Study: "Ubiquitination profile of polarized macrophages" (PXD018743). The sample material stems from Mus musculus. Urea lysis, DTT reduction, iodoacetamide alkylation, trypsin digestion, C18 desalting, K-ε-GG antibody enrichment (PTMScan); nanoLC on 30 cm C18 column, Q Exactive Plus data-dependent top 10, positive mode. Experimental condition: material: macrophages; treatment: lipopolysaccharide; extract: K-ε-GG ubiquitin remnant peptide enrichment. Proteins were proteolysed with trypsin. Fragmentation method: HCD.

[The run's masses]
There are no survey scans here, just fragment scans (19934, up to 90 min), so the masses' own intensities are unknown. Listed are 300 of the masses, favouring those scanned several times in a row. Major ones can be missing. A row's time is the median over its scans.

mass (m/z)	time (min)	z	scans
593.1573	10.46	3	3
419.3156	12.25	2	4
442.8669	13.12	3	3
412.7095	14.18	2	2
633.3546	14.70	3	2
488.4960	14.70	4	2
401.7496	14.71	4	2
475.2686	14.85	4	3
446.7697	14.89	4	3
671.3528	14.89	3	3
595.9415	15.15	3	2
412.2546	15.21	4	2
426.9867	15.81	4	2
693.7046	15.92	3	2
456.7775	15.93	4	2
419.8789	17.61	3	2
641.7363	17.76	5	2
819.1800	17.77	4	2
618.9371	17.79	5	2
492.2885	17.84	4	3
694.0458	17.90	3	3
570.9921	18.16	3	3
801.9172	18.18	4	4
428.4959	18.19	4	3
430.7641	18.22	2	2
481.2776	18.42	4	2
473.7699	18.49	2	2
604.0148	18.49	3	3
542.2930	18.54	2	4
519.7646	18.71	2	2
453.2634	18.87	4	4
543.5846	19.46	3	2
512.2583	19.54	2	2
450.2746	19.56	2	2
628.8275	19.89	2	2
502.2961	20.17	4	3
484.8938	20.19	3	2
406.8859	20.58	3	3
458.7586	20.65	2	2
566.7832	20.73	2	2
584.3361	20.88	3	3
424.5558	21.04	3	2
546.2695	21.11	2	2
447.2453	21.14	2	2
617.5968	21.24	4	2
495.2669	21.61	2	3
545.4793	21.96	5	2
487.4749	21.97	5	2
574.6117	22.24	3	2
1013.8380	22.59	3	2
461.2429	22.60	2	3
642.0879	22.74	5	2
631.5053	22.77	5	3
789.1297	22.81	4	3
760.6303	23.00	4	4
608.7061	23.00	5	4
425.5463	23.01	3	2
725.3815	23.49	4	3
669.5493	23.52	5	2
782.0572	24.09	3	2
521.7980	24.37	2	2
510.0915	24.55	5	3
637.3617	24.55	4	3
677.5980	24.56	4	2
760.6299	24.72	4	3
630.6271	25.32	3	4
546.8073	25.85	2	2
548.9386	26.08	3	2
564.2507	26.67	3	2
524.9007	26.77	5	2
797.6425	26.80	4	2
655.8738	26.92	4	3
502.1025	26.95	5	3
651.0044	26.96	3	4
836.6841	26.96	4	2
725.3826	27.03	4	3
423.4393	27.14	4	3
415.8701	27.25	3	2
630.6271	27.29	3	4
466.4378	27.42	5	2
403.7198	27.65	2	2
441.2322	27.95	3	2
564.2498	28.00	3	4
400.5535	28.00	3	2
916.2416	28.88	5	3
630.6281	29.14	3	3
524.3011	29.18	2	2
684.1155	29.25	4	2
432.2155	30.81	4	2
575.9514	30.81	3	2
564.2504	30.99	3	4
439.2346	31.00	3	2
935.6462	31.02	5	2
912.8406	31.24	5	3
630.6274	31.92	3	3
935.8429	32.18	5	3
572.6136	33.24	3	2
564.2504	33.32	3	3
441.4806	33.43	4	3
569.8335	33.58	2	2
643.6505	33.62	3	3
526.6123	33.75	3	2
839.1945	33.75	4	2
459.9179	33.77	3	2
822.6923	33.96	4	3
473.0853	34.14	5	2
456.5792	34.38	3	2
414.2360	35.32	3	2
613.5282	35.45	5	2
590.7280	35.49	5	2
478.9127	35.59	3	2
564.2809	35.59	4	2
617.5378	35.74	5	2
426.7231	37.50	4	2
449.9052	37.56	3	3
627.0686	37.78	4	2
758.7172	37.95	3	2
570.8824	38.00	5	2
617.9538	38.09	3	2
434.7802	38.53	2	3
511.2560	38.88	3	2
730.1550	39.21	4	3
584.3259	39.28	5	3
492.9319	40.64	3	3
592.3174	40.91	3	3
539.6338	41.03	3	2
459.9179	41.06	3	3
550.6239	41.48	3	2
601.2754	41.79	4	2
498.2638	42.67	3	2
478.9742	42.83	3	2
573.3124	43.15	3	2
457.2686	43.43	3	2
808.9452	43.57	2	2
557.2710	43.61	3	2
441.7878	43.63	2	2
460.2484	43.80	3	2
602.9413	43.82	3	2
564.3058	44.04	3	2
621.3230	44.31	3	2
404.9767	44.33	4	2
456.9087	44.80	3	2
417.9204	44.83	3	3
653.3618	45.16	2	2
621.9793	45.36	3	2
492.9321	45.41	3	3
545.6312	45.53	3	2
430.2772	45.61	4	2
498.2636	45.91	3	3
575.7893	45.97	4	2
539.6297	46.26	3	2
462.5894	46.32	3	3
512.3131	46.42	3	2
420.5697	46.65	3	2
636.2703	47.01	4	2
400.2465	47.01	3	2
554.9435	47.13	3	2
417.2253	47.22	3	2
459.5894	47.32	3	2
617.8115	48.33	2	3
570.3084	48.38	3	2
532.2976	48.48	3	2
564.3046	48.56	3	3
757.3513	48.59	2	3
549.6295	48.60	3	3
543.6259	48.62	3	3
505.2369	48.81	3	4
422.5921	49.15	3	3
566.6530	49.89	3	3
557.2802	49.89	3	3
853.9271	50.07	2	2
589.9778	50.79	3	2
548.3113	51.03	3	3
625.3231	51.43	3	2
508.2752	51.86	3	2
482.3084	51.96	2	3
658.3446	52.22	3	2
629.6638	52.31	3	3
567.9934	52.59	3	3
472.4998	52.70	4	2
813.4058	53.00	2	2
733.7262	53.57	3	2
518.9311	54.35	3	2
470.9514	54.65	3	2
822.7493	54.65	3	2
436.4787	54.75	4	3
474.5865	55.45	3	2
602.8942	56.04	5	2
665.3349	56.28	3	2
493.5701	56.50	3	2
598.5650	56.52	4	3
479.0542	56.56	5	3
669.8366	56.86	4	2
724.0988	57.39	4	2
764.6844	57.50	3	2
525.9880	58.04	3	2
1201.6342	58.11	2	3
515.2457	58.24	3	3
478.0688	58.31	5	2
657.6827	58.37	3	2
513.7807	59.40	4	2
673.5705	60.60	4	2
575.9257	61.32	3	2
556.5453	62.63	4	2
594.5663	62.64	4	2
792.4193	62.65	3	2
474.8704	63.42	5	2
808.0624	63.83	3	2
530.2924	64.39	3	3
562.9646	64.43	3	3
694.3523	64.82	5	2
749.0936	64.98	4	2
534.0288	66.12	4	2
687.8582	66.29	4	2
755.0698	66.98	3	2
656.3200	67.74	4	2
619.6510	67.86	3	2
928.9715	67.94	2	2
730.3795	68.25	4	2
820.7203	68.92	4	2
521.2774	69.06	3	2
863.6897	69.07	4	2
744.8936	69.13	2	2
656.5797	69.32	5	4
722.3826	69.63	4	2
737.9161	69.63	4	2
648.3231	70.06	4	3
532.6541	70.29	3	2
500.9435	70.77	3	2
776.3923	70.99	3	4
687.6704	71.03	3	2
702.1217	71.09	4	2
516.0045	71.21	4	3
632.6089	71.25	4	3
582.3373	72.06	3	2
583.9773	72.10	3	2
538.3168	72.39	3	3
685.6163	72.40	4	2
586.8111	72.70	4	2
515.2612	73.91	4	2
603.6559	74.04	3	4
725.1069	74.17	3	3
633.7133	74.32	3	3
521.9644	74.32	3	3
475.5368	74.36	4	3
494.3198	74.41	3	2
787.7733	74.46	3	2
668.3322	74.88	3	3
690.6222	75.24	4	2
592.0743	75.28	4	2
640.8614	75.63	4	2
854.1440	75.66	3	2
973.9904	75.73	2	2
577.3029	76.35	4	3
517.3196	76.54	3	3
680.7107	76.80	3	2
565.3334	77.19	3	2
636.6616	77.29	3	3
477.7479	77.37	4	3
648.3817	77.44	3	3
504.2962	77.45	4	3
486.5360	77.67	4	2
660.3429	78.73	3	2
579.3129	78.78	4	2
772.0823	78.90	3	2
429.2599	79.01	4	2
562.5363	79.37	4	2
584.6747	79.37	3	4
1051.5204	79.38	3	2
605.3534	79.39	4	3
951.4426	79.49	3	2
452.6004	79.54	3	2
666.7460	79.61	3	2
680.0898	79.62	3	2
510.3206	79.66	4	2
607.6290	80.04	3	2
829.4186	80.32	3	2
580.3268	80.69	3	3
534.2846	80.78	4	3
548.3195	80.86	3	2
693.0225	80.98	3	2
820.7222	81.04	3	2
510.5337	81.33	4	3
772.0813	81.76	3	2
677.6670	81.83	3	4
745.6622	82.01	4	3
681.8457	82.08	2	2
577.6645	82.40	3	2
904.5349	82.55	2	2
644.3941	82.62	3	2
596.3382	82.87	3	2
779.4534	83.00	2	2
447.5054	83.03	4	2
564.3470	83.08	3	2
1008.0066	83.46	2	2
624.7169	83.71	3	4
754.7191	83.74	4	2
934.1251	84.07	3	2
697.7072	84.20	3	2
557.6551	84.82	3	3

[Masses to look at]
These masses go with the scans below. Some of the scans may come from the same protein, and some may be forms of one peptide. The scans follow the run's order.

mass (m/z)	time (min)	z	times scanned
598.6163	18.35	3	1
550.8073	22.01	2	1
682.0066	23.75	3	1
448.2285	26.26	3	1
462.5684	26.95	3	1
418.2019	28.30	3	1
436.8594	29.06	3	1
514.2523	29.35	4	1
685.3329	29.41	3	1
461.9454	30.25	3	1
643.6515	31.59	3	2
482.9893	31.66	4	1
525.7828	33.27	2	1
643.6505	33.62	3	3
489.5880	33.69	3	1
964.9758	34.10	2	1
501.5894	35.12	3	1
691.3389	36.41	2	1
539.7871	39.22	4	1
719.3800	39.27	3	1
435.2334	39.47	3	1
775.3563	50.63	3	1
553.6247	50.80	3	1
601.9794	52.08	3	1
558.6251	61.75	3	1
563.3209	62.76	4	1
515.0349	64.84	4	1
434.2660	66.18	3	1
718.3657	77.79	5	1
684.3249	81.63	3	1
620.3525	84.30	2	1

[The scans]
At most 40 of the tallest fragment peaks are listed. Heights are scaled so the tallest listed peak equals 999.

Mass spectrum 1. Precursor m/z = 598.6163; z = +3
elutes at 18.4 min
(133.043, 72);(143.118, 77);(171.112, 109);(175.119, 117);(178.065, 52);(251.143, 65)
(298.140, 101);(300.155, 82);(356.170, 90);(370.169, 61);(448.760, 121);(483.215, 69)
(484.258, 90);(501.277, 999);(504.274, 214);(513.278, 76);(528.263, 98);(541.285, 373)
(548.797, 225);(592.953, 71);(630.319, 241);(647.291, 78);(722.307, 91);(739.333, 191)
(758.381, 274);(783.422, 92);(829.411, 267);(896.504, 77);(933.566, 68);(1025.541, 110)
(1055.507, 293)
Peak identities:
175.119	y1 +R
501.277	y4 +PTQ
251.143	y4²⁺
630.319	y5 +E
758.381	y6 +Q
829.411	y7 +A
1055.507	y9 +PE
528.263	y9²⁺
739.333	b5
370.169	b5²⁺
483.215	b7²⁺ +PE
647.291	b10²⁺ +AQE
484.258	y4-NH3
722.307	b5-NH3
133.043	a1
298.140	internal-APE
Putative IDs:
#1 C[Carbamidomethyl]QK[GG]HAPEAQEPTQR (90%)

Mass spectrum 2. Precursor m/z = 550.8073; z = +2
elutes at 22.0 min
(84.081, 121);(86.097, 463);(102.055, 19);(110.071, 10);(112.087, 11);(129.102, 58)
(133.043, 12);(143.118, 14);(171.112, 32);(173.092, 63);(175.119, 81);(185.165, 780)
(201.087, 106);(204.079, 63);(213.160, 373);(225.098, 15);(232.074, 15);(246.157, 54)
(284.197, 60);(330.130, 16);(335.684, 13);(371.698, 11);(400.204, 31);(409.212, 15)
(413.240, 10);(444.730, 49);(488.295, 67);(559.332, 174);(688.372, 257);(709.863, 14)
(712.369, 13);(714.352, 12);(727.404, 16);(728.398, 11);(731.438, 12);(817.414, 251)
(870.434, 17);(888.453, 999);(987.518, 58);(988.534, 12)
Peak identities:
175.119	y1 +R
246.157	y2 +A
488.295	y3 +K[GG]
559.332	y4 +A
688.372	y5 +E
817.414	y6 +E
409.212	y6²⁺
888.453	y7 +A
444.730	y7²⁺
987.518	y8 +V
213.160	b2 +LV
284.197	b3 +A
413.240	b4 +E
335.684	y5-H2O²⁺
400.204	y6-H2O²⁺
870.434	y7-H2O
185.165	a2
143.118	internal-VA-CO
171.112	internal-VA
173.092	internal-AE-CO
201.087	internal-AE
330.130	internal-AEE
86.097	L/I immonium
102.055	E immonium
112.087	R-NH3 immonium
Putative IDs:
#1 LVAEEAK[GG]AR (99%)

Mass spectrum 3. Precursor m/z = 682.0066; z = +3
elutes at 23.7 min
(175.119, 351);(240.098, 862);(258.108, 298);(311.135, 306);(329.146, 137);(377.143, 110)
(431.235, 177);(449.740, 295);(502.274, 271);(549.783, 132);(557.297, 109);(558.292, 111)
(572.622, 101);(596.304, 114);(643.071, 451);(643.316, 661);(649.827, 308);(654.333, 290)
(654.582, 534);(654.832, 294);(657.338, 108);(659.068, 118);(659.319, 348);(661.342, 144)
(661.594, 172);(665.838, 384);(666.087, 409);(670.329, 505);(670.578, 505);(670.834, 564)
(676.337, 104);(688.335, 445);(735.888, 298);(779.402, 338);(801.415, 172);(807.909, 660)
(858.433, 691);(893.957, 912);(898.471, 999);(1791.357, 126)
Peak identities:
175.119	y1 +R
431.235	y5
502.274	y6 +A
688.335	y8 +GE
801.415	y9 +L
898.471	y10 +P
449.740	y10²⁺
557.297	y12²⁺ +SK
735.888	y14²⁺ +K[GG]D
779.402	y15²⁺ +S
807.909	y16²⁺ +G
858.433	y17²⁺ +T
572.622	y17³⁺
893.957	y18²⁺ +A
596.304	y18³⁺
258.108	b2 +EQ
329.146	b3 +A
670.329	y8-H2O
240.098	b2-H2O
311.135	b3-H2O
676.337	precursor-NH3³⁺
Putative IDs:
#1 EQATGSK[GG]DSKPLGEAGAAGR (70%)
#2 EQATGSKDSK[GG]PLGEAGAAGR (30%)
These differ only in where the modification sits.

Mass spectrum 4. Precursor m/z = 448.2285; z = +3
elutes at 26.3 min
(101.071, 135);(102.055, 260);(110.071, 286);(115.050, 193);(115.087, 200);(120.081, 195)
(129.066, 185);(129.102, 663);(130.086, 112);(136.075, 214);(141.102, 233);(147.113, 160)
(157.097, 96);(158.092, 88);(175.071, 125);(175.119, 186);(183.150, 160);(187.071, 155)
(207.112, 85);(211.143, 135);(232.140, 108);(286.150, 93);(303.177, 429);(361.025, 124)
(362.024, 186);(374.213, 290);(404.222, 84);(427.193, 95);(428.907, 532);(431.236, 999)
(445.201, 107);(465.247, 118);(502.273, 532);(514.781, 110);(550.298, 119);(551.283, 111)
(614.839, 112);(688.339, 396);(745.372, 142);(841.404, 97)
Peak identities:
175.119	y1 +R
232.140	y2 +G
303.177	y3 +A
374.213	y4 +A
431.236	y5 +G
502.273	y6 +A
688.339	y8 +GE
445.201	b3 +DSK[GG]
841.404	b7
158.092	y1-NH3
286.150	y3-NH3
427.193	b3-H2O
175.071	a2
101.071	internal-AG-CO
129.066	internal-AG
183.150	internal-PL-CO
187.071	internal-GE
211.143	internal-PL
102.055	E immonium
Putative IDs:
#1 DSK[GG]PLGEAGAAGR (99%)

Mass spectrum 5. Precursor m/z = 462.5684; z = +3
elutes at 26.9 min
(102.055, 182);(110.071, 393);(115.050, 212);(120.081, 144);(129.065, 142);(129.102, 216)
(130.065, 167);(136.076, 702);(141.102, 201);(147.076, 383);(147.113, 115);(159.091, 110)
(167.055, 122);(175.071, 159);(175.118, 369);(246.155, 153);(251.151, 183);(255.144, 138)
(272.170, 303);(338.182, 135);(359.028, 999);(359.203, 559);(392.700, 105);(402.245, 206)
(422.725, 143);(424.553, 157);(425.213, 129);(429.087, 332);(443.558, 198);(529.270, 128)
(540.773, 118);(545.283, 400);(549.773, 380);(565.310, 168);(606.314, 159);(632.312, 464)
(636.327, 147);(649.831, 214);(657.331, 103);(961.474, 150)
Peak identities:
175.118	y1 +R
272.170	y2 +P
359.203	y3 +S
545.283	y4 +W
632.312	y5 +S
961.474	y7 +SK[GG]
549.773	y8²⁺ +H
606.314	y9²⁺ +L
649.831	y10²⁺ +S
175.071	b2 +SS
425.213	b4 +LH
255.144	y2-NH3
540.773	y8-H2O²⁺
147.076	a2
251.151	internal-LH
338.182	internal-SLH
110.071	H immonium
159.091	W immonium
Putative IDs:
#1 SSLHSK[GG]SWSPR (99%)

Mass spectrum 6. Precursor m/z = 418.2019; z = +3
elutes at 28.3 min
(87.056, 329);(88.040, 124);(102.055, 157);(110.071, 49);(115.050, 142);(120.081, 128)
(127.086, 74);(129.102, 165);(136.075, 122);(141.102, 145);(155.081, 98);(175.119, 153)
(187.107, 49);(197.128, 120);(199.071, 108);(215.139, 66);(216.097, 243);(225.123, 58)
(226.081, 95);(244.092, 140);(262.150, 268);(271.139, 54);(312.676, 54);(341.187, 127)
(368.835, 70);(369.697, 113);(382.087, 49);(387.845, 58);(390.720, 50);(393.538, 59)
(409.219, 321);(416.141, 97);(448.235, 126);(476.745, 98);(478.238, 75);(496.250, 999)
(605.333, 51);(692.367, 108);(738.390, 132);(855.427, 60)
Peak identities:
175.119	y1 +R
262.150	y2 +S
409.219	y3 +F
496.250	y4 +S
738.390	y5 +K[GG]
369.697	y5²⁺
476.745	y7²⁺ +DV
244.092	b2 +NE
416.141	b4 +GD
478.238	y4-H2O
226.081	b2-H2O
87.056	a1
216.097	a2
88.040	D immonium
102.055	E immonium
120.081	F immonium
Putative IDs:
#1 NEGDVK[GG]SFSR (99%)

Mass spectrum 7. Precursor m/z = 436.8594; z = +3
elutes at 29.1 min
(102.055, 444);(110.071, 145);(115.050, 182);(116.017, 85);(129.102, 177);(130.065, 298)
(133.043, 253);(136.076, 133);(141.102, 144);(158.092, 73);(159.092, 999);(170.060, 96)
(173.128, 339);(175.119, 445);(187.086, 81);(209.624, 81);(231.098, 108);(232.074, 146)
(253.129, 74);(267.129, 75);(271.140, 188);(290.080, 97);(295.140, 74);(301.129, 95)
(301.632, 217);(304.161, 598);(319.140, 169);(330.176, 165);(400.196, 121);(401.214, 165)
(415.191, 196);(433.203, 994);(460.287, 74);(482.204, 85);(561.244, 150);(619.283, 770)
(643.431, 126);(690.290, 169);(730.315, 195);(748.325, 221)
Peak identities:
175.119	y1 +R
304.161	y2 +E
433.203	y3 +E
619.283	y4 +W
748.325	y5 +E
330.176	b2 +SK[GG]
401.214	b3 +A
561.244	b4 +C[Carbamidomethyl]
690.290	b5 +E
158.092	y1-NH3
415.191	y3-H2O
301.632	y4-NH3²⁺
730.315	y5-H2O
232.074	internal-AC[Carbamidomethyl]
290.080	internal-C[Carbamidomethyl]E
102.055	E immonium
133.043	C(cam) immonium
159.092	W immonium
Putative IDs:
#1 SK[GG]AC[Carbamidomethyl]EWEER (99%)

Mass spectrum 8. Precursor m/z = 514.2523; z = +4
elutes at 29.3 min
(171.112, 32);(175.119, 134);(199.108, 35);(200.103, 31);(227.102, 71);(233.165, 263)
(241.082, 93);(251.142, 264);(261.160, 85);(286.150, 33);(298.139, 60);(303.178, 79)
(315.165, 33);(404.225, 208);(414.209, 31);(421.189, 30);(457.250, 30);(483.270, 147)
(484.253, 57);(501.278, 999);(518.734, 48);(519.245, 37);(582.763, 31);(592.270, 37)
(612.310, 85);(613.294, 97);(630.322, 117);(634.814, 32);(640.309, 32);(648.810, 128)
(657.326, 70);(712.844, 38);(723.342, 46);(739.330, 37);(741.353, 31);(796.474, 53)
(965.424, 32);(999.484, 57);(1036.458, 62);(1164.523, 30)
Relative to scan 1, this peptide measures about 260.15 Da heavier. Recurring here: that scan's y1, y4, y4²⁺ and y5. Moved by the same mass, divided by the ion's charge: scan 1's b5 to 999.484 (b7 here), b7²⁺ to 613.294 (b9²⁺ here).
Peak identities:
175.119	y1 +R
303.178	y2 +Q
404.225	y3 +T
501.278	y4 +P
251.142	y4²⁺
630.322	y5 +E
261.160	b2 +LF
421.189	b3 +C[Carbamidomethyl]
999.484	b7
613.294	b9²⁺ +PE
648.810	b10²⁺ +A
712.844	b11²⁺ +Q
286.150	y2-NH3
483.270	y4-H2O
484.253	y4-NH3
612.310	y5-H2O
741.353	y6-NH3
233.165	a2
171.112	internal-PT-CO
199.108	internal-PT
200.103	internal-AQ
227.102	internal-PE
298.139	internal-APE
Putative IDs:
#1 LFC[Carbamidomethyl]QK[GG]HAPEAQEPTQR (99%)

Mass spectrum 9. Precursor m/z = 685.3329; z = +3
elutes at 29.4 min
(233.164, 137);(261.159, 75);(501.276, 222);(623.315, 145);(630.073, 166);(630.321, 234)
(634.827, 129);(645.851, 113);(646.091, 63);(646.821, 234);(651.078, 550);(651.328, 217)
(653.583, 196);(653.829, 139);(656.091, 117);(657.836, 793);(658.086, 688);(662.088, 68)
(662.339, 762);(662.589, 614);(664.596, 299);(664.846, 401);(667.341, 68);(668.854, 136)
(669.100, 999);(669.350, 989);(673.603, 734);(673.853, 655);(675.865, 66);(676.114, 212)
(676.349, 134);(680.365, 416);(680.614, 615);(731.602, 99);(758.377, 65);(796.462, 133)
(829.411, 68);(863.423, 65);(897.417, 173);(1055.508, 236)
The same neutral mass as scan 8, at another charge and at about the same time. The peaks in common include that scan's b2, y4 and y5.
Peak identities:
501.276	y4
630.321	y5 +E
758.377	y6 +Q
829.411	y7 +A
1055.508	y9 +PE
897.417	y14²⁺
261.159	b2 +LF
233.164	a2
Putative IDs:
#1 LFC[Carbamidomethyl]QK[GG]HAPEAQEPTQR (90%)

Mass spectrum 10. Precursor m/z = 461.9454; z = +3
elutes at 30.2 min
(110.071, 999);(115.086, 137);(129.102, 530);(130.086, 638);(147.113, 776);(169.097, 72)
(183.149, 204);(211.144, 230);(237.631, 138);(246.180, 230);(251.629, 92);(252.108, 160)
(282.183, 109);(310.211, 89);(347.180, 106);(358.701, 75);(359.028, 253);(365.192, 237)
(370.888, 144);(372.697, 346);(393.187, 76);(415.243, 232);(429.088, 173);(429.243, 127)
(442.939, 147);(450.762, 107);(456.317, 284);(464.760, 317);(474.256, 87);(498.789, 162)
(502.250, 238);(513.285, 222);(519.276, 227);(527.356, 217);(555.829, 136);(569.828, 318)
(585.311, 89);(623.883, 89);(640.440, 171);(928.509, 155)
Peak identities:
147.113	y1 +K
246.180	y2 +V
456.317	y4 +PL
527.356	y5 +A
640.440	y6 +I
623.883	y10²⁺
252.108	b2 +HN
365.192	b3 +L
502.250	b4 +H
251.629	b4²⁺
372.697	b5²⁺ +K[GG]
429.243	b6²⁺ +I
928.509	b7 +A
464.760	b7²⁺
513.285	b8²⁺ +P
569.828	b9²⁺ +L
129.102	y1-H2O
130.086	y1-NH3
347.180	b3-H2O
474.256	a4
169.097	internal-AP
183.149	internal-PL-CO
211.144	internal-PL
282.183	internal-IAP
310.211	internal-PLV
110.071	H immonium
Putative IDs:
#1 HNLHK[GG]IAPLVK (99%)

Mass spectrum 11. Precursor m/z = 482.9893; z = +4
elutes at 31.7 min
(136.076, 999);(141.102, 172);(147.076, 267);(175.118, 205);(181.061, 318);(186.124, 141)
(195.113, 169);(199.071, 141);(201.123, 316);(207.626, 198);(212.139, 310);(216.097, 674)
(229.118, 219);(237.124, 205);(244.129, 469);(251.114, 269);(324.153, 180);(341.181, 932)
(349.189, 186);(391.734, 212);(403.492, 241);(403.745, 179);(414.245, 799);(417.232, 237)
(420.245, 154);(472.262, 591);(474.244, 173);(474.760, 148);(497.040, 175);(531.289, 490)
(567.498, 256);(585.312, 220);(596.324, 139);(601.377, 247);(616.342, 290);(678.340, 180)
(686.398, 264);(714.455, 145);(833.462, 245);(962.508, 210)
Peak identities:
147.076	y1 +Q
244.129	y2 +P
341.181	y3 +P
596.324	y9²⁺
216.097	b2 +SQ
324.153	y3-NH3
199.071	b2-NH3
136.076	Y immonium
Putative IDs:
#1 SQETYETLKHEK[GG]PPQ (85%)
#2 SQETYETLK[GG]HEKPPQ (5%)
These differ only in where the modification sits.

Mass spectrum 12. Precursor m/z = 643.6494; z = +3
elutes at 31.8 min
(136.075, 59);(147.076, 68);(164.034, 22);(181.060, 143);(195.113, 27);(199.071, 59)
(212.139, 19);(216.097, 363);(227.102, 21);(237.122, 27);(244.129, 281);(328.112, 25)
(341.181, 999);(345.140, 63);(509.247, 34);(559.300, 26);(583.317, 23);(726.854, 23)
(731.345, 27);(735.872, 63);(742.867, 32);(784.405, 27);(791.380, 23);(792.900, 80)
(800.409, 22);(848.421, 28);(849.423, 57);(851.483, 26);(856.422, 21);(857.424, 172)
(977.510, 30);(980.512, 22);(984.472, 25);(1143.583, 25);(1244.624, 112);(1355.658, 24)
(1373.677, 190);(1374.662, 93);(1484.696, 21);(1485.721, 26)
Same neutral mass as scan 11, in a different charge state and at about the same time. Recurring here: that scan's b2, y1, y2 and y3.
Peak identities:
147.076	y1 +Q
244.129	y2 +P
341.181	y3 +P
583.317	y4 +K[GG]
849.423	y6 +HE
977.510	y7 +K
792.900	y12²⁺
857.424	y13²⁺ +E
216.097	b2 +SQ
345.140	b3 +E
227.102	y2-NH3
848.421	y13-H2O²⁺
199.071	b2-NH3
328.112	b3-NH3
195.113	internal-PP
509.247	internal-HEK[GG]
136.075	Y immonium
Putative IDs:
#1 SQETYETLKHEK[GG]PPQ (99%)

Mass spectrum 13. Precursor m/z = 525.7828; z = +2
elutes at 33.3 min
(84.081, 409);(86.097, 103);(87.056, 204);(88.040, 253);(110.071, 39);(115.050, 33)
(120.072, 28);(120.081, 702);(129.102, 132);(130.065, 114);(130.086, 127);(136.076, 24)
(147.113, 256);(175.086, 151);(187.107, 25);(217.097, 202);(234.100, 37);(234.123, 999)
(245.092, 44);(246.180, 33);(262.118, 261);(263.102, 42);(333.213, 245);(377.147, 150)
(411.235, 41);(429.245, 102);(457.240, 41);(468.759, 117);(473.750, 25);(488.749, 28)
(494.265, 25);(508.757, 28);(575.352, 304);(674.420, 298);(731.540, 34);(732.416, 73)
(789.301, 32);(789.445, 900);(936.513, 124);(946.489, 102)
Peak identities:
147.113	y1 +K
246.180	y2 +V
333.213	y3 +S
575.352	y4 +K[GG]
674.420	y5 +V
789.445	y6 +D
936.513	y7 +F
468.759	y7²⁺
262.118	b2 +NF
377.147	b3 +D
129.102	y1-H2O
130.086	y1-NH3
245.092	b2-NH3
87.056	a1
234.123	a2
187.107	internal-SV
263.102	internal-FD
411.235	internal-VK[GG]S-H2O
429.245	internal-VK[GG]S
457.240	internal-DVK[GG]
84.081	K-NH3 immonium
88.040	D immonium
120.081	F immonium
Putative IDs:
#1 NFDVK[GG]SVK (99%)

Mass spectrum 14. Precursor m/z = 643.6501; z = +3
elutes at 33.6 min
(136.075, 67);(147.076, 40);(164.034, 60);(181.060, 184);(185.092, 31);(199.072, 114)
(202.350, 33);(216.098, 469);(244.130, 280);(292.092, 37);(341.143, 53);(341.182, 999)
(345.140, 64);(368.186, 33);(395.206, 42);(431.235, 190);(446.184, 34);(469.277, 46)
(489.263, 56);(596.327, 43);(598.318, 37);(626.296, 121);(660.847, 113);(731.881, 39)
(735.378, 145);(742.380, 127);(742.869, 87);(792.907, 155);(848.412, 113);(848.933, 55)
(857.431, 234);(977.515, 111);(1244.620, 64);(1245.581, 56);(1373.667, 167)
The same neutral mass as scan 11, at another charge, but 2 min later. A modification may sit on another residue here, which would move the fragments between the two sites. The peaks in common include scan 11's b2, y1, y2, y3 and y9²⁺.
Peak identities:
147.076	y1 +Q
244.130	y2 +P
341.182	y3 +P
469.277	y4 +K
598.318	y5 +E
735.378	y6 +H
977.515	y7 +K[GG]
489.263	y7²⁺
596.327	y9²⁺ +TL
660.847	y10²⁺ +E
742.380	y11²⁺ +Y
792.907	y12²⁺ +T
857.431	y13²⁺ +E
216.098	b2 +SQ
345.140	b3 +E
446.184	b4 +T
848.412	y13-H2O²⁺
199.072	b2-NH3
395.206	internal-HEK
136.075	Y immonium
Putative IDs:
#1 SQETYETLK[GG]HEKPPQ (99%)

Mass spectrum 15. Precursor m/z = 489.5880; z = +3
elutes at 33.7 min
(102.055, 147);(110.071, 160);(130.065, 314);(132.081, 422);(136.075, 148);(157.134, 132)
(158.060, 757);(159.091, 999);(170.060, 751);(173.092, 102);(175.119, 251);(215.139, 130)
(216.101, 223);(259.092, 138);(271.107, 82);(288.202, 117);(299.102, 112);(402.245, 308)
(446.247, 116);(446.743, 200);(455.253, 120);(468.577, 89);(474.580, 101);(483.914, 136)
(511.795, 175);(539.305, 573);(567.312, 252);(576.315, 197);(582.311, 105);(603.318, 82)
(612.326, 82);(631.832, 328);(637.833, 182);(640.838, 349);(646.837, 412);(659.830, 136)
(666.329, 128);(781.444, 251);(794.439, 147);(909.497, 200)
Peak identities:
175.119	y1 +R
288.202	y2 +L
402.245	y3 +N
539.305	y4 +H
781.444	y5 +K[GG]
909.497	y6 +Q
455.253	y6²⁺
511.795	y7²⁺ +I
576.315	y8²⁺ +E
640.838	y9²⁺ +E
446.743	y6-NH3²⁺
567.312	y8-H2O²⁺
631.832	y9-H2O²⁺
483.914	precursor-NH3³⁺
259.092	internal-EE
102.055	E immonium
110.071	H immonium
159.091	W immonium
Putative IDs:
#1 WEEIQK[GG]HNLR (99%)

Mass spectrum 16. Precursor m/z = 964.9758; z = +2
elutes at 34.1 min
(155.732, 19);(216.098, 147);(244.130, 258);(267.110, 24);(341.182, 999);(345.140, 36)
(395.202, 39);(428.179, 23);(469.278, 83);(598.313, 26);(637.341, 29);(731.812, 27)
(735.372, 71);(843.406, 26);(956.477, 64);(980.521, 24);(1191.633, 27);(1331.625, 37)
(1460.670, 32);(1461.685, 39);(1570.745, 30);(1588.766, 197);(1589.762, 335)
Same neutral mass as scan 14, at another charge and at about the same time. The peaks in common include that scan's b2, b3, y2, y3, y4, y5 and y6.
Peak identities:
244.130	y2 +PQ
341.182	y3 +P
469.278	y4 +K
598.313	y5 +E
735.372	y6 +H
1191.633	y9 +TLK[GG]
216.098	b2 +SQ
345.140	b3 +E
1331.625	b10
1460.670	b11 +E
1588.766	b12 +K
843.406	b13²⁺ +P
428.179	b4-H2O
1570.745	b12-H2O
267.110	internal-HE
395.202	internal-HEK
637.341	internal-K[GG]HEK
1461.685	b11 isotope
1589.762	b12 isotope
Putative IDs:
#1 SQETYETLK[GG]HEKPPQ (90%)

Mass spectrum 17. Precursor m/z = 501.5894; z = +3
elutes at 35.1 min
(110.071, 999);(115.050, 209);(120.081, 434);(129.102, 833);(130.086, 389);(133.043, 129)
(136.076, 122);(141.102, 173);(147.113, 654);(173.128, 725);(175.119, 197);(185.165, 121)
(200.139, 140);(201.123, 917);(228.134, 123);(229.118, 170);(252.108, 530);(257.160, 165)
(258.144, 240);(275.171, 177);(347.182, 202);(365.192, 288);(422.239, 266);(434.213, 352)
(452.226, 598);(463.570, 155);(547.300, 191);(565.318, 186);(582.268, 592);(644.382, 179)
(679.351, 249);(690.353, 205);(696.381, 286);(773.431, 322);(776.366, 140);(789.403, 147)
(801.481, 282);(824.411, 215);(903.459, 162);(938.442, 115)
Peak identities:
147.113	y1 +K
275.171	y2 +Q
422.239	y3 +F
582.268	y4 +C[Carbamidomethyl]
824.411	y5 +K[GG]
938.442	y6 +N
252.108	b2 +HN
365.192	b3 +L
452.226	b4 +S
679.351	b6 +LN
129.102	y1-H2O
130.086	y1-NH3
257.160	y2-H2O
258.144	y2-NH3
347.182	b3-H2O
434.213	b4-H2O
547.300	b5-H2O
173.128	internal-LS-CO
200.139	internal-NL-CO
201.123	internal-LS
228.134	internal-NL
110.071	H immonium
120.081	F immonium
133.043	C(cam) immonium
Putative IDs:
#1 HNLSLNK[GG]C[Carbamidomethyl]FQK (99%)

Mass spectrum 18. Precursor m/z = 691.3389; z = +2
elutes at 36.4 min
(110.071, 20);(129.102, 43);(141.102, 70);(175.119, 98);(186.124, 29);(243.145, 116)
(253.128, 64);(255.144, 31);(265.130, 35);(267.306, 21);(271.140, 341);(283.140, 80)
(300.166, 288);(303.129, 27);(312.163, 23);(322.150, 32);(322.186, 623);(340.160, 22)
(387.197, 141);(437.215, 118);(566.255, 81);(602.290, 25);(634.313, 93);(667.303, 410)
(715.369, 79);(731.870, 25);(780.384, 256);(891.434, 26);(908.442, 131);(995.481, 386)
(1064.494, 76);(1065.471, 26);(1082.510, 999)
Peak identities:
175.119	y1 +R
322.186	y2 +F
437.215	y3 +D
566.255	y4 +E
667.303	y5 +T
780.384	y6 +I
908.442	y7 +Q
995.481	y8 +S
1082.510	y9 +S
300.166	b2 +GK[GG]
387.197	b3 +S
602.290	b5 +SQ
715.369	b6 +I
1064.494	y9-H2O
1065.471	y9-NH3
283.140	b2-NH3
303.129	internal-SSQ
Putative IDs:
#1 GK[GG]SSQITEDFR (99%)

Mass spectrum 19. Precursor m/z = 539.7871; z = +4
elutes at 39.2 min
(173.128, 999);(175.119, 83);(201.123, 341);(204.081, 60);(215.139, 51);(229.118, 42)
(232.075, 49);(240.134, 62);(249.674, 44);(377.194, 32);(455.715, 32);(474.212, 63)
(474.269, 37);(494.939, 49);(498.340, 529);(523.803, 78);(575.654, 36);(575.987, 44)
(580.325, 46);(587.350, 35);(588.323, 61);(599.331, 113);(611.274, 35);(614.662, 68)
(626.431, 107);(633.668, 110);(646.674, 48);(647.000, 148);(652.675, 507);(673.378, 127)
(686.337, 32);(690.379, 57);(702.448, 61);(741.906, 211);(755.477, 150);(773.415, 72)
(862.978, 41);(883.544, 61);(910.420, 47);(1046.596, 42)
Peak identities:
175.119	y1 +R
498.340	y4 +PLL
249.674	y4²⁺
626.431	y5 +K
755.477	y6 +E
883.544	y7 +Q
1046.596	y8 +Y
523.803	y8²⁺
588.323	y9²⁺ +E
673.378	y11²⁺ +GI
741.906	y12²⁺ +H
494.939	y12³⁺
862.978	y13²⁺ +K[GG]
575.654	y13³⁺
599.331	y14³⁺ +A
652.675	y15³⁺ +C[Carbamidomethyl]
201.123	b2 +SL
173.128	a2
204.081	internal-C[Carbamidomethyl]A-CO
232.075	internal-C[Carbamidomethyl]A
474.212	internal-C[Carbamidomethyl]AK[GG]
611.274	internal-C[Carbamidomethyl]AK[GG]H
575.987	y13³⁺ isotope
Putative IDs:
#1 SLC[Carbamidomethyl]AK[GG]HGIEYQEKPLLR (99%)

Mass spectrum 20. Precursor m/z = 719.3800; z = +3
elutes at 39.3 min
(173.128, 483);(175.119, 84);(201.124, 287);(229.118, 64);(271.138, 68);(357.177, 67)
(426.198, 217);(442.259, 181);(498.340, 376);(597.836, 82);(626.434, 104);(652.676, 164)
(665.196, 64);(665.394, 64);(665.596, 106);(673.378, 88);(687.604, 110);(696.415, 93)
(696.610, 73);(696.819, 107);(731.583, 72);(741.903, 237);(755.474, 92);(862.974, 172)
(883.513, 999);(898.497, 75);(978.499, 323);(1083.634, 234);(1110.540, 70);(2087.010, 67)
The same neutral mass as scan 19, in a different charge state and at about the same time. Recurring here: scan 19's y1, y4, y5, y6, y11²⁺, y12²⁺, y13²⁺ and y15³⁺.
Peak identities:
175.119	y1 +R
498.340	y4 +PLL
626.434	y5 +K
755.474	y6 +E
673.378	y11²⁺
741.903	y12²⁺ +H
862.974	y13²⁺ +K[GG]
898.497	y14²⁺ +A
978.499	y15²⁺ +C[Carbamidomethyl]
652.676	y15³⁺
201.124	b2 +SL
1110.540	b9
426.198	b7-NH3²⁺
173.128	a2
Putative IDs:
#1 SLC[Carbamidomethyl]AK[GG]HGIEYQEKPLLR (99%)

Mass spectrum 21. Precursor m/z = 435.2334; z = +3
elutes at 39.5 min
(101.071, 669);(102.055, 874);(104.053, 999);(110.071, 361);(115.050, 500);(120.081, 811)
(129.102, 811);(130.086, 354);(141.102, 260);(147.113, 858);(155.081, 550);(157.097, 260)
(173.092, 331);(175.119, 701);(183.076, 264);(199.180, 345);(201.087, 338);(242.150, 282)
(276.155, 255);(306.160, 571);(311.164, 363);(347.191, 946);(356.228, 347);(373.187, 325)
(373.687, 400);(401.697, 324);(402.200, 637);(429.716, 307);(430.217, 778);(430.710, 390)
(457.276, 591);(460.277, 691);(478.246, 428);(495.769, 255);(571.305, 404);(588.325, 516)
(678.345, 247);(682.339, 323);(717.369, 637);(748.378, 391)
Peak identities: -
Putative IDs: no reliable match

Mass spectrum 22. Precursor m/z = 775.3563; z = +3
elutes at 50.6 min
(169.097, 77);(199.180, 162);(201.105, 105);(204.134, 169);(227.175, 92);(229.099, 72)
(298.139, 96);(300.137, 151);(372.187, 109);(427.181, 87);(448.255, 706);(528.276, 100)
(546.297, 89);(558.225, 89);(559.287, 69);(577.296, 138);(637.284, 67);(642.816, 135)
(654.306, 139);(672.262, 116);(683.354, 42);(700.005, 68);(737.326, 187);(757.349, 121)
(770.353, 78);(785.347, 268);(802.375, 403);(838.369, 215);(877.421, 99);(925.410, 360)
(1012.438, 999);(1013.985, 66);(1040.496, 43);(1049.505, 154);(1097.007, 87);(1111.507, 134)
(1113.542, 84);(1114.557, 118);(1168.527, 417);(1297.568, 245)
Peak identities:
204.134	y2 +GK
448.255	y4 +PF
577.296	y5 +E
737.326	y6 +C[Carbamidomethyl]
838.369	y7 +T
925.410	y8 +S
1012.438	y9 +S
1111.507	y10 +V
1168.527	y11 +G
1297.568	y12 +E
770.353	y13²⁺ +K[GG]
1097.007	y19²⁺
229.099	b2 +MP
300.137	b3 +A
558.225	b5 +EE
672.262	b6 +N
785.347	b7 +L
559.287	y5-H2O
201.105	a2
757.349	a7
169.097	internal-PA
298.139	internal-PAE
372.187	internal-K[GG]E
427.181	internal-PAEE
528.276	internal-K[GG]EGV
654.306	internal-PAEENL
Putative IDs:
#1 MPAEENLK[GG]EGVSSTC[Carbamidomethyl]EPFGK (99%)

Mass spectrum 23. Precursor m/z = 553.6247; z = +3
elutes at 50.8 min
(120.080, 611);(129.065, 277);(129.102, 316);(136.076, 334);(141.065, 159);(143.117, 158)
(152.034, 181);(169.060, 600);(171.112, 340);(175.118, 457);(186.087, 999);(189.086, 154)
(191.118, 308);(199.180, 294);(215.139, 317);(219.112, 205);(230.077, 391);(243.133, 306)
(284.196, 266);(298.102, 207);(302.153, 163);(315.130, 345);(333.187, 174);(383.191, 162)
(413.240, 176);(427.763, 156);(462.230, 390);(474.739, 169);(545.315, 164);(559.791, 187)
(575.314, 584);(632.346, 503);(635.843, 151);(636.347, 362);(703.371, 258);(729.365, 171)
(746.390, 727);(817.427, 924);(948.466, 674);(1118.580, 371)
Peak identities:
175.118	y1 +R
545.315	y3 +QK[GG]
632.346	y4 +S
746.390	y5 +N
817.427	y6 +A
948.466	y7 +M
474.739	y7²⁺
1118.580	y9 +GL
559.791	y9²⁺
186.087	b2 +GQ
315.130	b3 +E
729.365	y5-NH3
169.060	b2-NH3
298.102	b3-NH3
143.117	internal-IG-CO
171.112	internal-IG
215.139	internal-EL-CO
243.133	internal-EL
284.196	internal-LIG
302.153	internal-GLM
413.240	internal-ELIG
Putative IDs:
#1 GQELIGLMANSQK[GG]R (99%)

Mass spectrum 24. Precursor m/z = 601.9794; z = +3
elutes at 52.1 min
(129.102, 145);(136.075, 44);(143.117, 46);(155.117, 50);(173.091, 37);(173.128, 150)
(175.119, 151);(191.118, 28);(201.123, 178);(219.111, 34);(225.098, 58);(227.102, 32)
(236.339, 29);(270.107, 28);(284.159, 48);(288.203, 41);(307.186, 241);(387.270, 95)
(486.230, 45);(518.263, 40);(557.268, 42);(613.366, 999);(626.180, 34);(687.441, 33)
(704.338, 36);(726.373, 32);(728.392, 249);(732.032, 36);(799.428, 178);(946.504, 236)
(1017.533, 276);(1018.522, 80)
Peak identities:
175.119	y1 +R
288.203	y2 +L
387.270	y3 +V
613.366	y5 +PE
307.186	y5²⁺
728.392	y6 +D
799.428	y7 +A
946.504	y8 +F
1017.533	y9 +A
201.123	b2 +LS
284.159	b3-H2O
173.128	a2
173.091	internal-TA
191.118	internal-AF-CO
219.111	internal-AF
227.102	internal-PE
486.230	internal-ADGK[GG]
Putative IDs:
#1 LSTADGK[GG]AFADPEVLR (99%)

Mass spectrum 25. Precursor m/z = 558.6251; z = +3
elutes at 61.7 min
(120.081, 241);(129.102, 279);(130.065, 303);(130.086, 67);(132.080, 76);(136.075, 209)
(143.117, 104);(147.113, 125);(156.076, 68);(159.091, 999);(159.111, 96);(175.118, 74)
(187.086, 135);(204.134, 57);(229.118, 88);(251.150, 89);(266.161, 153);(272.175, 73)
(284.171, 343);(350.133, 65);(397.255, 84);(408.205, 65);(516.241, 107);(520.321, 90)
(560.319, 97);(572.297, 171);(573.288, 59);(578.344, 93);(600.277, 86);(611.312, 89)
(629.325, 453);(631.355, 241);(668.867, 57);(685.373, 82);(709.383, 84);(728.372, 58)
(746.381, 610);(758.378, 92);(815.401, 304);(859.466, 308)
Peak identities:
147.113	y1 +K
284.171	y2 +H
397.255	y3 +L
560.319	y4 +Y
631.355	y5 +A
746.381	y6 +D
859.466	y7 +L
516.241	b4
629.325	b5 +L
815.401	b6 +W
408.205	b6²⁺
129.102	y1-H2O
130.086	y1-NH3
266.161	y2-H2O
728.372	y6-H2O
611.312	b5-H2O
229.118	internal-LD
251.150	internal-LH
350.133	internal-DAY
136.075	Y immonium
159.091	W immonium
Putative IDs:
#1 K[GG]SGELWLDAYLHK (99%)

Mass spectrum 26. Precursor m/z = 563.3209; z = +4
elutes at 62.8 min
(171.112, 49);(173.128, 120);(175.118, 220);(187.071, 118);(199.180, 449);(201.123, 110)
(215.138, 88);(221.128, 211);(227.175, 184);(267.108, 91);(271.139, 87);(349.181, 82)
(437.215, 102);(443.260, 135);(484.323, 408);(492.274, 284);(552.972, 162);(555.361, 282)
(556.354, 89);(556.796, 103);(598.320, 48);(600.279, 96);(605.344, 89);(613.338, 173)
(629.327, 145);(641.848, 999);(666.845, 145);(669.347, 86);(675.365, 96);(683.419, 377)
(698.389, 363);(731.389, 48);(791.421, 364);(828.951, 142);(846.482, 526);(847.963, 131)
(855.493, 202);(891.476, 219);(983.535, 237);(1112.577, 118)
Peak identities:
175.118	y1 +R
484.323	y4 +PLV
555.361	y5 +A
683.419	y6 +Q
846.482	y7 +Y
983.535	y8 +H
492.274	y8²⁺
1112.577	y9 +E
556.796	y9²⁺
613.338	y10²⁺ +L
641.848	y11²⁺ +G
698.389	y12²⁺ +L
791.421	y14²⁺ +GE
847.963	y15²⁺ +L
891.476	y16²⁺ +S
675.365	y17³⁺ +K[GG]
227.175	b2 +IL
855.493	b7
199.180	a2
171.112	internal-LG
173.128	internal-SL-CO
187.071	internal-GE
201.123	internal-SL
267.108	internal-EH
437.215	internal-GLEH
443.260	internal-LK[GG]S
Putative IDs:
#1 ILK[GG]SLGELGLEHYQAPLVR (99%)

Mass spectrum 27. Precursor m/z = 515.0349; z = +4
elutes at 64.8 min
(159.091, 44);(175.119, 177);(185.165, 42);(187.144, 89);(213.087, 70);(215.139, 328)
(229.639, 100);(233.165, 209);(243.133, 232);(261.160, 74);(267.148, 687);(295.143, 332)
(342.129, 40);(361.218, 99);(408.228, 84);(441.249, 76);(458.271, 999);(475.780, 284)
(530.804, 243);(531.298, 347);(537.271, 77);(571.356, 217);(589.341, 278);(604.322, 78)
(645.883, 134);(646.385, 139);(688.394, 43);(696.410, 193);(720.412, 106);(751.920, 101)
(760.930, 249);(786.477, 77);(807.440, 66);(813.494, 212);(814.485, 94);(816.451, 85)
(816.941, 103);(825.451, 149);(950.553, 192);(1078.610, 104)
Peak identities:
175.119	y1 +R
361.218	y3 +SV
458.271	y4 +P
229.639	y4²⁺
571.356	y5 +L
813.494	y6 +K[GG]
950.553	y7 +H
475.780	y7²⁺
1078.610	y8 +Q
589.341	y9²⁺ +V
645.883	y10²⁺ +L
696.410	y11²⁺ +T
760.930	y12²⁺ +E
825.451	y13²⁺ +E
295.143	b2 +FF
408.228	b3 +L
537.271	b4 +E
441.249	y4-NH3
530.804	y8-H2O²⁺
531.298	y8-NH3²⁺
751.920	y12-H2O²⁺
816.451	y13-H2O²⁺
816.941	y13-NH3²⁺
267.148	a2
187.144	internal-TL-CO
215.139	internal-TL
233.165	internal-FL-CO
243.133	internal-LE
261.160	internal-FL
646.385	y10²⁺ isotope
Putative IDs:
#1 FFLEETLVQHK[GG]LPSVR (99%)

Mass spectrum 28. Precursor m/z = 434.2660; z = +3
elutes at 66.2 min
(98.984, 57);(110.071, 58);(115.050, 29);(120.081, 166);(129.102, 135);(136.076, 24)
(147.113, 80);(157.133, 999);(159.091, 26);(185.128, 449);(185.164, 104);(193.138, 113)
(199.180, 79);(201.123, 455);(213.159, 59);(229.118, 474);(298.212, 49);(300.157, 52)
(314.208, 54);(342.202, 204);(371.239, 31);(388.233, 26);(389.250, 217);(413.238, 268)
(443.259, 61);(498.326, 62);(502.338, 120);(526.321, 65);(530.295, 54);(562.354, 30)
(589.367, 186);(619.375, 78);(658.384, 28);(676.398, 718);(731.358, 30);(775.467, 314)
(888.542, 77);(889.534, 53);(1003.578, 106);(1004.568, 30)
Peak identities:
147.113	y1 +K
389.250	y2 +K[GG]
502.338	y3 +L
589.367	y4 +S
676.398	y5 +S
775.467	y6 +V
388.233	y6²⁺
888.542	y7 +I
1003.578	y8 +D
185.128	b2 +AL
298.212	b3 +I
413.238	b4 +D
526.321	b5 +I
129.102	y1-H2O
371.239	y2-H2O
658.384	y5-H2O
157.133	a2
498.326	a5
185.164	internal-IV-CO
201.123	internal-SL
213.159	internal-IV
229.118	internal-ID
342.202	internal-LID
443.259	internal-SLK[GG]
530.295	internal-SSLK[GG]
Putative IDs:
#1 ALIDIVSSLK[GG]K (99%)

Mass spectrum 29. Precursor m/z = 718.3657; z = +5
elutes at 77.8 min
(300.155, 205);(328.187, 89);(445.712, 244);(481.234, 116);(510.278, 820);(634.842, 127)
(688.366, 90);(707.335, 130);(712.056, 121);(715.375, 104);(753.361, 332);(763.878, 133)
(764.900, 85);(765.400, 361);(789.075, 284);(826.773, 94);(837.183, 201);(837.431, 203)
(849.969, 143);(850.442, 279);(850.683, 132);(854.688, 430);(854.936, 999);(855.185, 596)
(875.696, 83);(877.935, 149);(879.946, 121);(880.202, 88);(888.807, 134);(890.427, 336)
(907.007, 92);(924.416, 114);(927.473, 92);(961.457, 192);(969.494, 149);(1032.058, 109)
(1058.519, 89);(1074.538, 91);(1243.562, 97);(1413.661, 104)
Peak identities:
510.278	y4
753.361	y7 +GAD
890.427	y8 +H
445.712	y8²⁺
961.457	y9 +A
481.234	y9²⁺
1074.538	y10 +L
715.375	y13²⁺ +ELL
849.969	y16²⁺ +AVV
1032.058	y20²⁺
688.366	y20³⁺
712.056	y21³⁺ +A
765.400	y22³⁺ +C[Carbamidomethyl]
789.075	y23³⁺ +A
826.773	y24³⁺ +L
888.807	y26³⁺ +VS
924.416	b9
328.187	internal-VVE
Putative IDs:
#1 ATANNDHTVVSLAC[Carbamidomethyl]AGGHLAVVELLLAHGADPTHR (90%)

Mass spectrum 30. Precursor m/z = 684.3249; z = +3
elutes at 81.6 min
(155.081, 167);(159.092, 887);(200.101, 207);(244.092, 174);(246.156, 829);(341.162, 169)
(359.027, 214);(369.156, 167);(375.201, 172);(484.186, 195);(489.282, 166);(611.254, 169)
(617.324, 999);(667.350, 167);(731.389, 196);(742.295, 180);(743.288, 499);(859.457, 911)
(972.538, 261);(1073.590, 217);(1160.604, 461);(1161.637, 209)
Peak identities:
246.156	y2 +AR
375.201	y3 +E
617.324	y5 +EL
859.457	y6 +K[GG]
972.538	y7 +L
1073.590	y8 +T
1160.604	y9 +S
200.101	b2 +QA
369.156	b3-NH3
484.186	b4-NH3
611.254	b5-H2O
742.295	b6-H2O
743.288	b6-NH3
244.092	internal-DQ
159.092	W immonium
Putative IDs:
#1 QAWDQMMSTLK[GG]ELEAR (99%)

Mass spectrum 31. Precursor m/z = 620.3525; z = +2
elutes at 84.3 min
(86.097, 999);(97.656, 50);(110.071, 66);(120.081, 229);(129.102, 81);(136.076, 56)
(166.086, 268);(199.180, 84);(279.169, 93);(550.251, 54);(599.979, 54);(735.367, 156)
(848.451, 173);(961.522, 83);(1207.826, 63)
Peak identities:
166.086	y1 +F
279.169	y2 +L
735.367	b6
848.451	b7 +L
961.522	b8 +I
86.097	L/I immonium
120.081	F immonium
136.076	Y immonium
Putative IDs:
#1 YKDTNLLILF (90%)

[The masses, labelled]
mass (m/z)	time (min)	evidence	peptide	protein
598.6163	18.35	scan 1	C[Carbamidomethyl]QK[GG]HAPEAQEPTQR	Phf11b
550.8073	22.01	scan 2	LVAEEAK[GG]AR	Mcl1
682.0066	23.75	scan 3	EQATGSK[GG]DSKPLGEAGAAGR (site uncertain)	Mcl1
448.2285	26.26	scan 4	DSK[GG]PLGEAGAAGR	Mcl1
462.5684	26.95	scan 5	SSLHSK[GG]SWSPR	Mtcl2
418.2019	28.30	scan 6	NEGDVK[GG]SFSR	Mcl1
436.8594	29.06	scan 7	SK[GG]AC[Carbamidomethyl]EWEER	Phf11b (or a close relative)
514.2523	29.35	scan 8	LFC[Carbamidomethyl]QK[GG]HAPEAQEPTQR	Phf11b
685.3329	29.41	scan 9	LFC[Carbamidomethyl]QK[GG]HAPEAQEPTQR	Phf11b
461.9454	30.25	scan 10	HNLHK[GG]IAPLVK	Fads2
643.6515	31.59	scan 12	SQETYETLKHEK[GG]PPQ	Fcer1g
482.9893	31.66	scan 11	SQETYETLKHEK[GG]PPQ (site uncertain)	Fcer1g
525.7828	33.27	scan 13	NFDVK[GG]SVK	Phf11b (or a close relative)
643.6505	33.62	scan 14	SQETYETLK[GG]HEKPPQ	Fcer1g
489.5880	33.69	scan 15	WEEIQK[GG]HNLR	Fads2
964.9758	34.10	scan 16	SQETYETLK[GG]HEKPPQ	Fcer1g
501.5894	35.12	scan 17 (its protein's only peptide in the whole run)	HNLSLNK[GG]C[Carbamidomethyl]FQK	Foxn2 (rests on one peptide)
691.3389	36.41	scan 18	GK[GG]SSQITEDFR	Fads2
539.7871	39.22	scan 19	SLC[Carbamidomethyl]AK[GG]HGIEYQEKPLLR	Fads2
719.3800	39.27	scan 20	SLC[Carbamidomethyl]AK[GG]HGIEYQEKPLLR	Fads2
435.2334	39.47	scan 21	unlabelled	-
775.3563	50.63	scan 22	MPAEENLK[GG]EGVSSTC[Carbamidomethyl]EPFGK	Snap47
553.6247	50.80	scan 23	GQELIGLMANSQK[GG]R	Snap47
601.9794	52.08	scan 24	LSTADGK[GG]AFADPEVLR	Ankrd17
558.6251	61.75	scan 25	K[GG]SGELWLDAYLHK	Fads2
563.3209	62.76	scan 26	ILK[GG]SLGELGLEHYQAPLVR	Ogfr
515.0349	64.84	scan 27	FFLEETLVQHK[GG]LPSVR	Ogfr
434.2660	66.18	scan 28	ALIDIVSSLK[GG]K	Fads2
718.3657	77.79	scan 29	ATANNDHTVVSLAC[Carbamidomethyl]AGGHLAVVELLLAHGADPTHR	a variant or close relative of Ankrd17
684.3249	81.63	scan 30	QAWDQMMSTLK[GG]ELEAR	Mybbp1a
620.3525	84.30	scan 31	YKDTNLLILF	Ssb

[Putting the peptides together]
- Scans 1, 7, 8, 9 and 13: 4 peptides of PHD finger protein 11-like (Phf11b, B4XVQ1). These scans cover residues 75-82, 137-152 and 224-232 of its 276 residues. 2 of the peptides could also come from a close relative.
- Scans 2, 3, 4 and 6: 4 peptides of Induced myeloid leukemia cell differentiation protein Mcl-1 homolog (Mcl1, P97287). These scans cover residues 33-41, 169-188 and 220-229 of its 331 residues.
- Scans 10, 15, 18, 19, 20, 25 and 28: 6 peptides of Acyl-CoA 6-desaturase (Fads2, Q9Z0R9). These scans cover residues 23-32, 104-114 and 394-444 of its 444 residues.
- Scans 22 and 23: 2 peptides of Synaptosomal-associated protein 47 (Snap47, Q8R570). These scans cover residues 119-132 and 186-205 of its 413 residues.
- Scans 24 and 29: 2 peptides of Ankyrin repeat domain-containing protein 17 (Ankrd17, Q99NH0) or of its close relatives.
- Scans 26 and 27: 2 peptides of Opioid growth factor receptor (Ogfr, Q99PG2). These scans cover residues 206-240 of its 633 residues.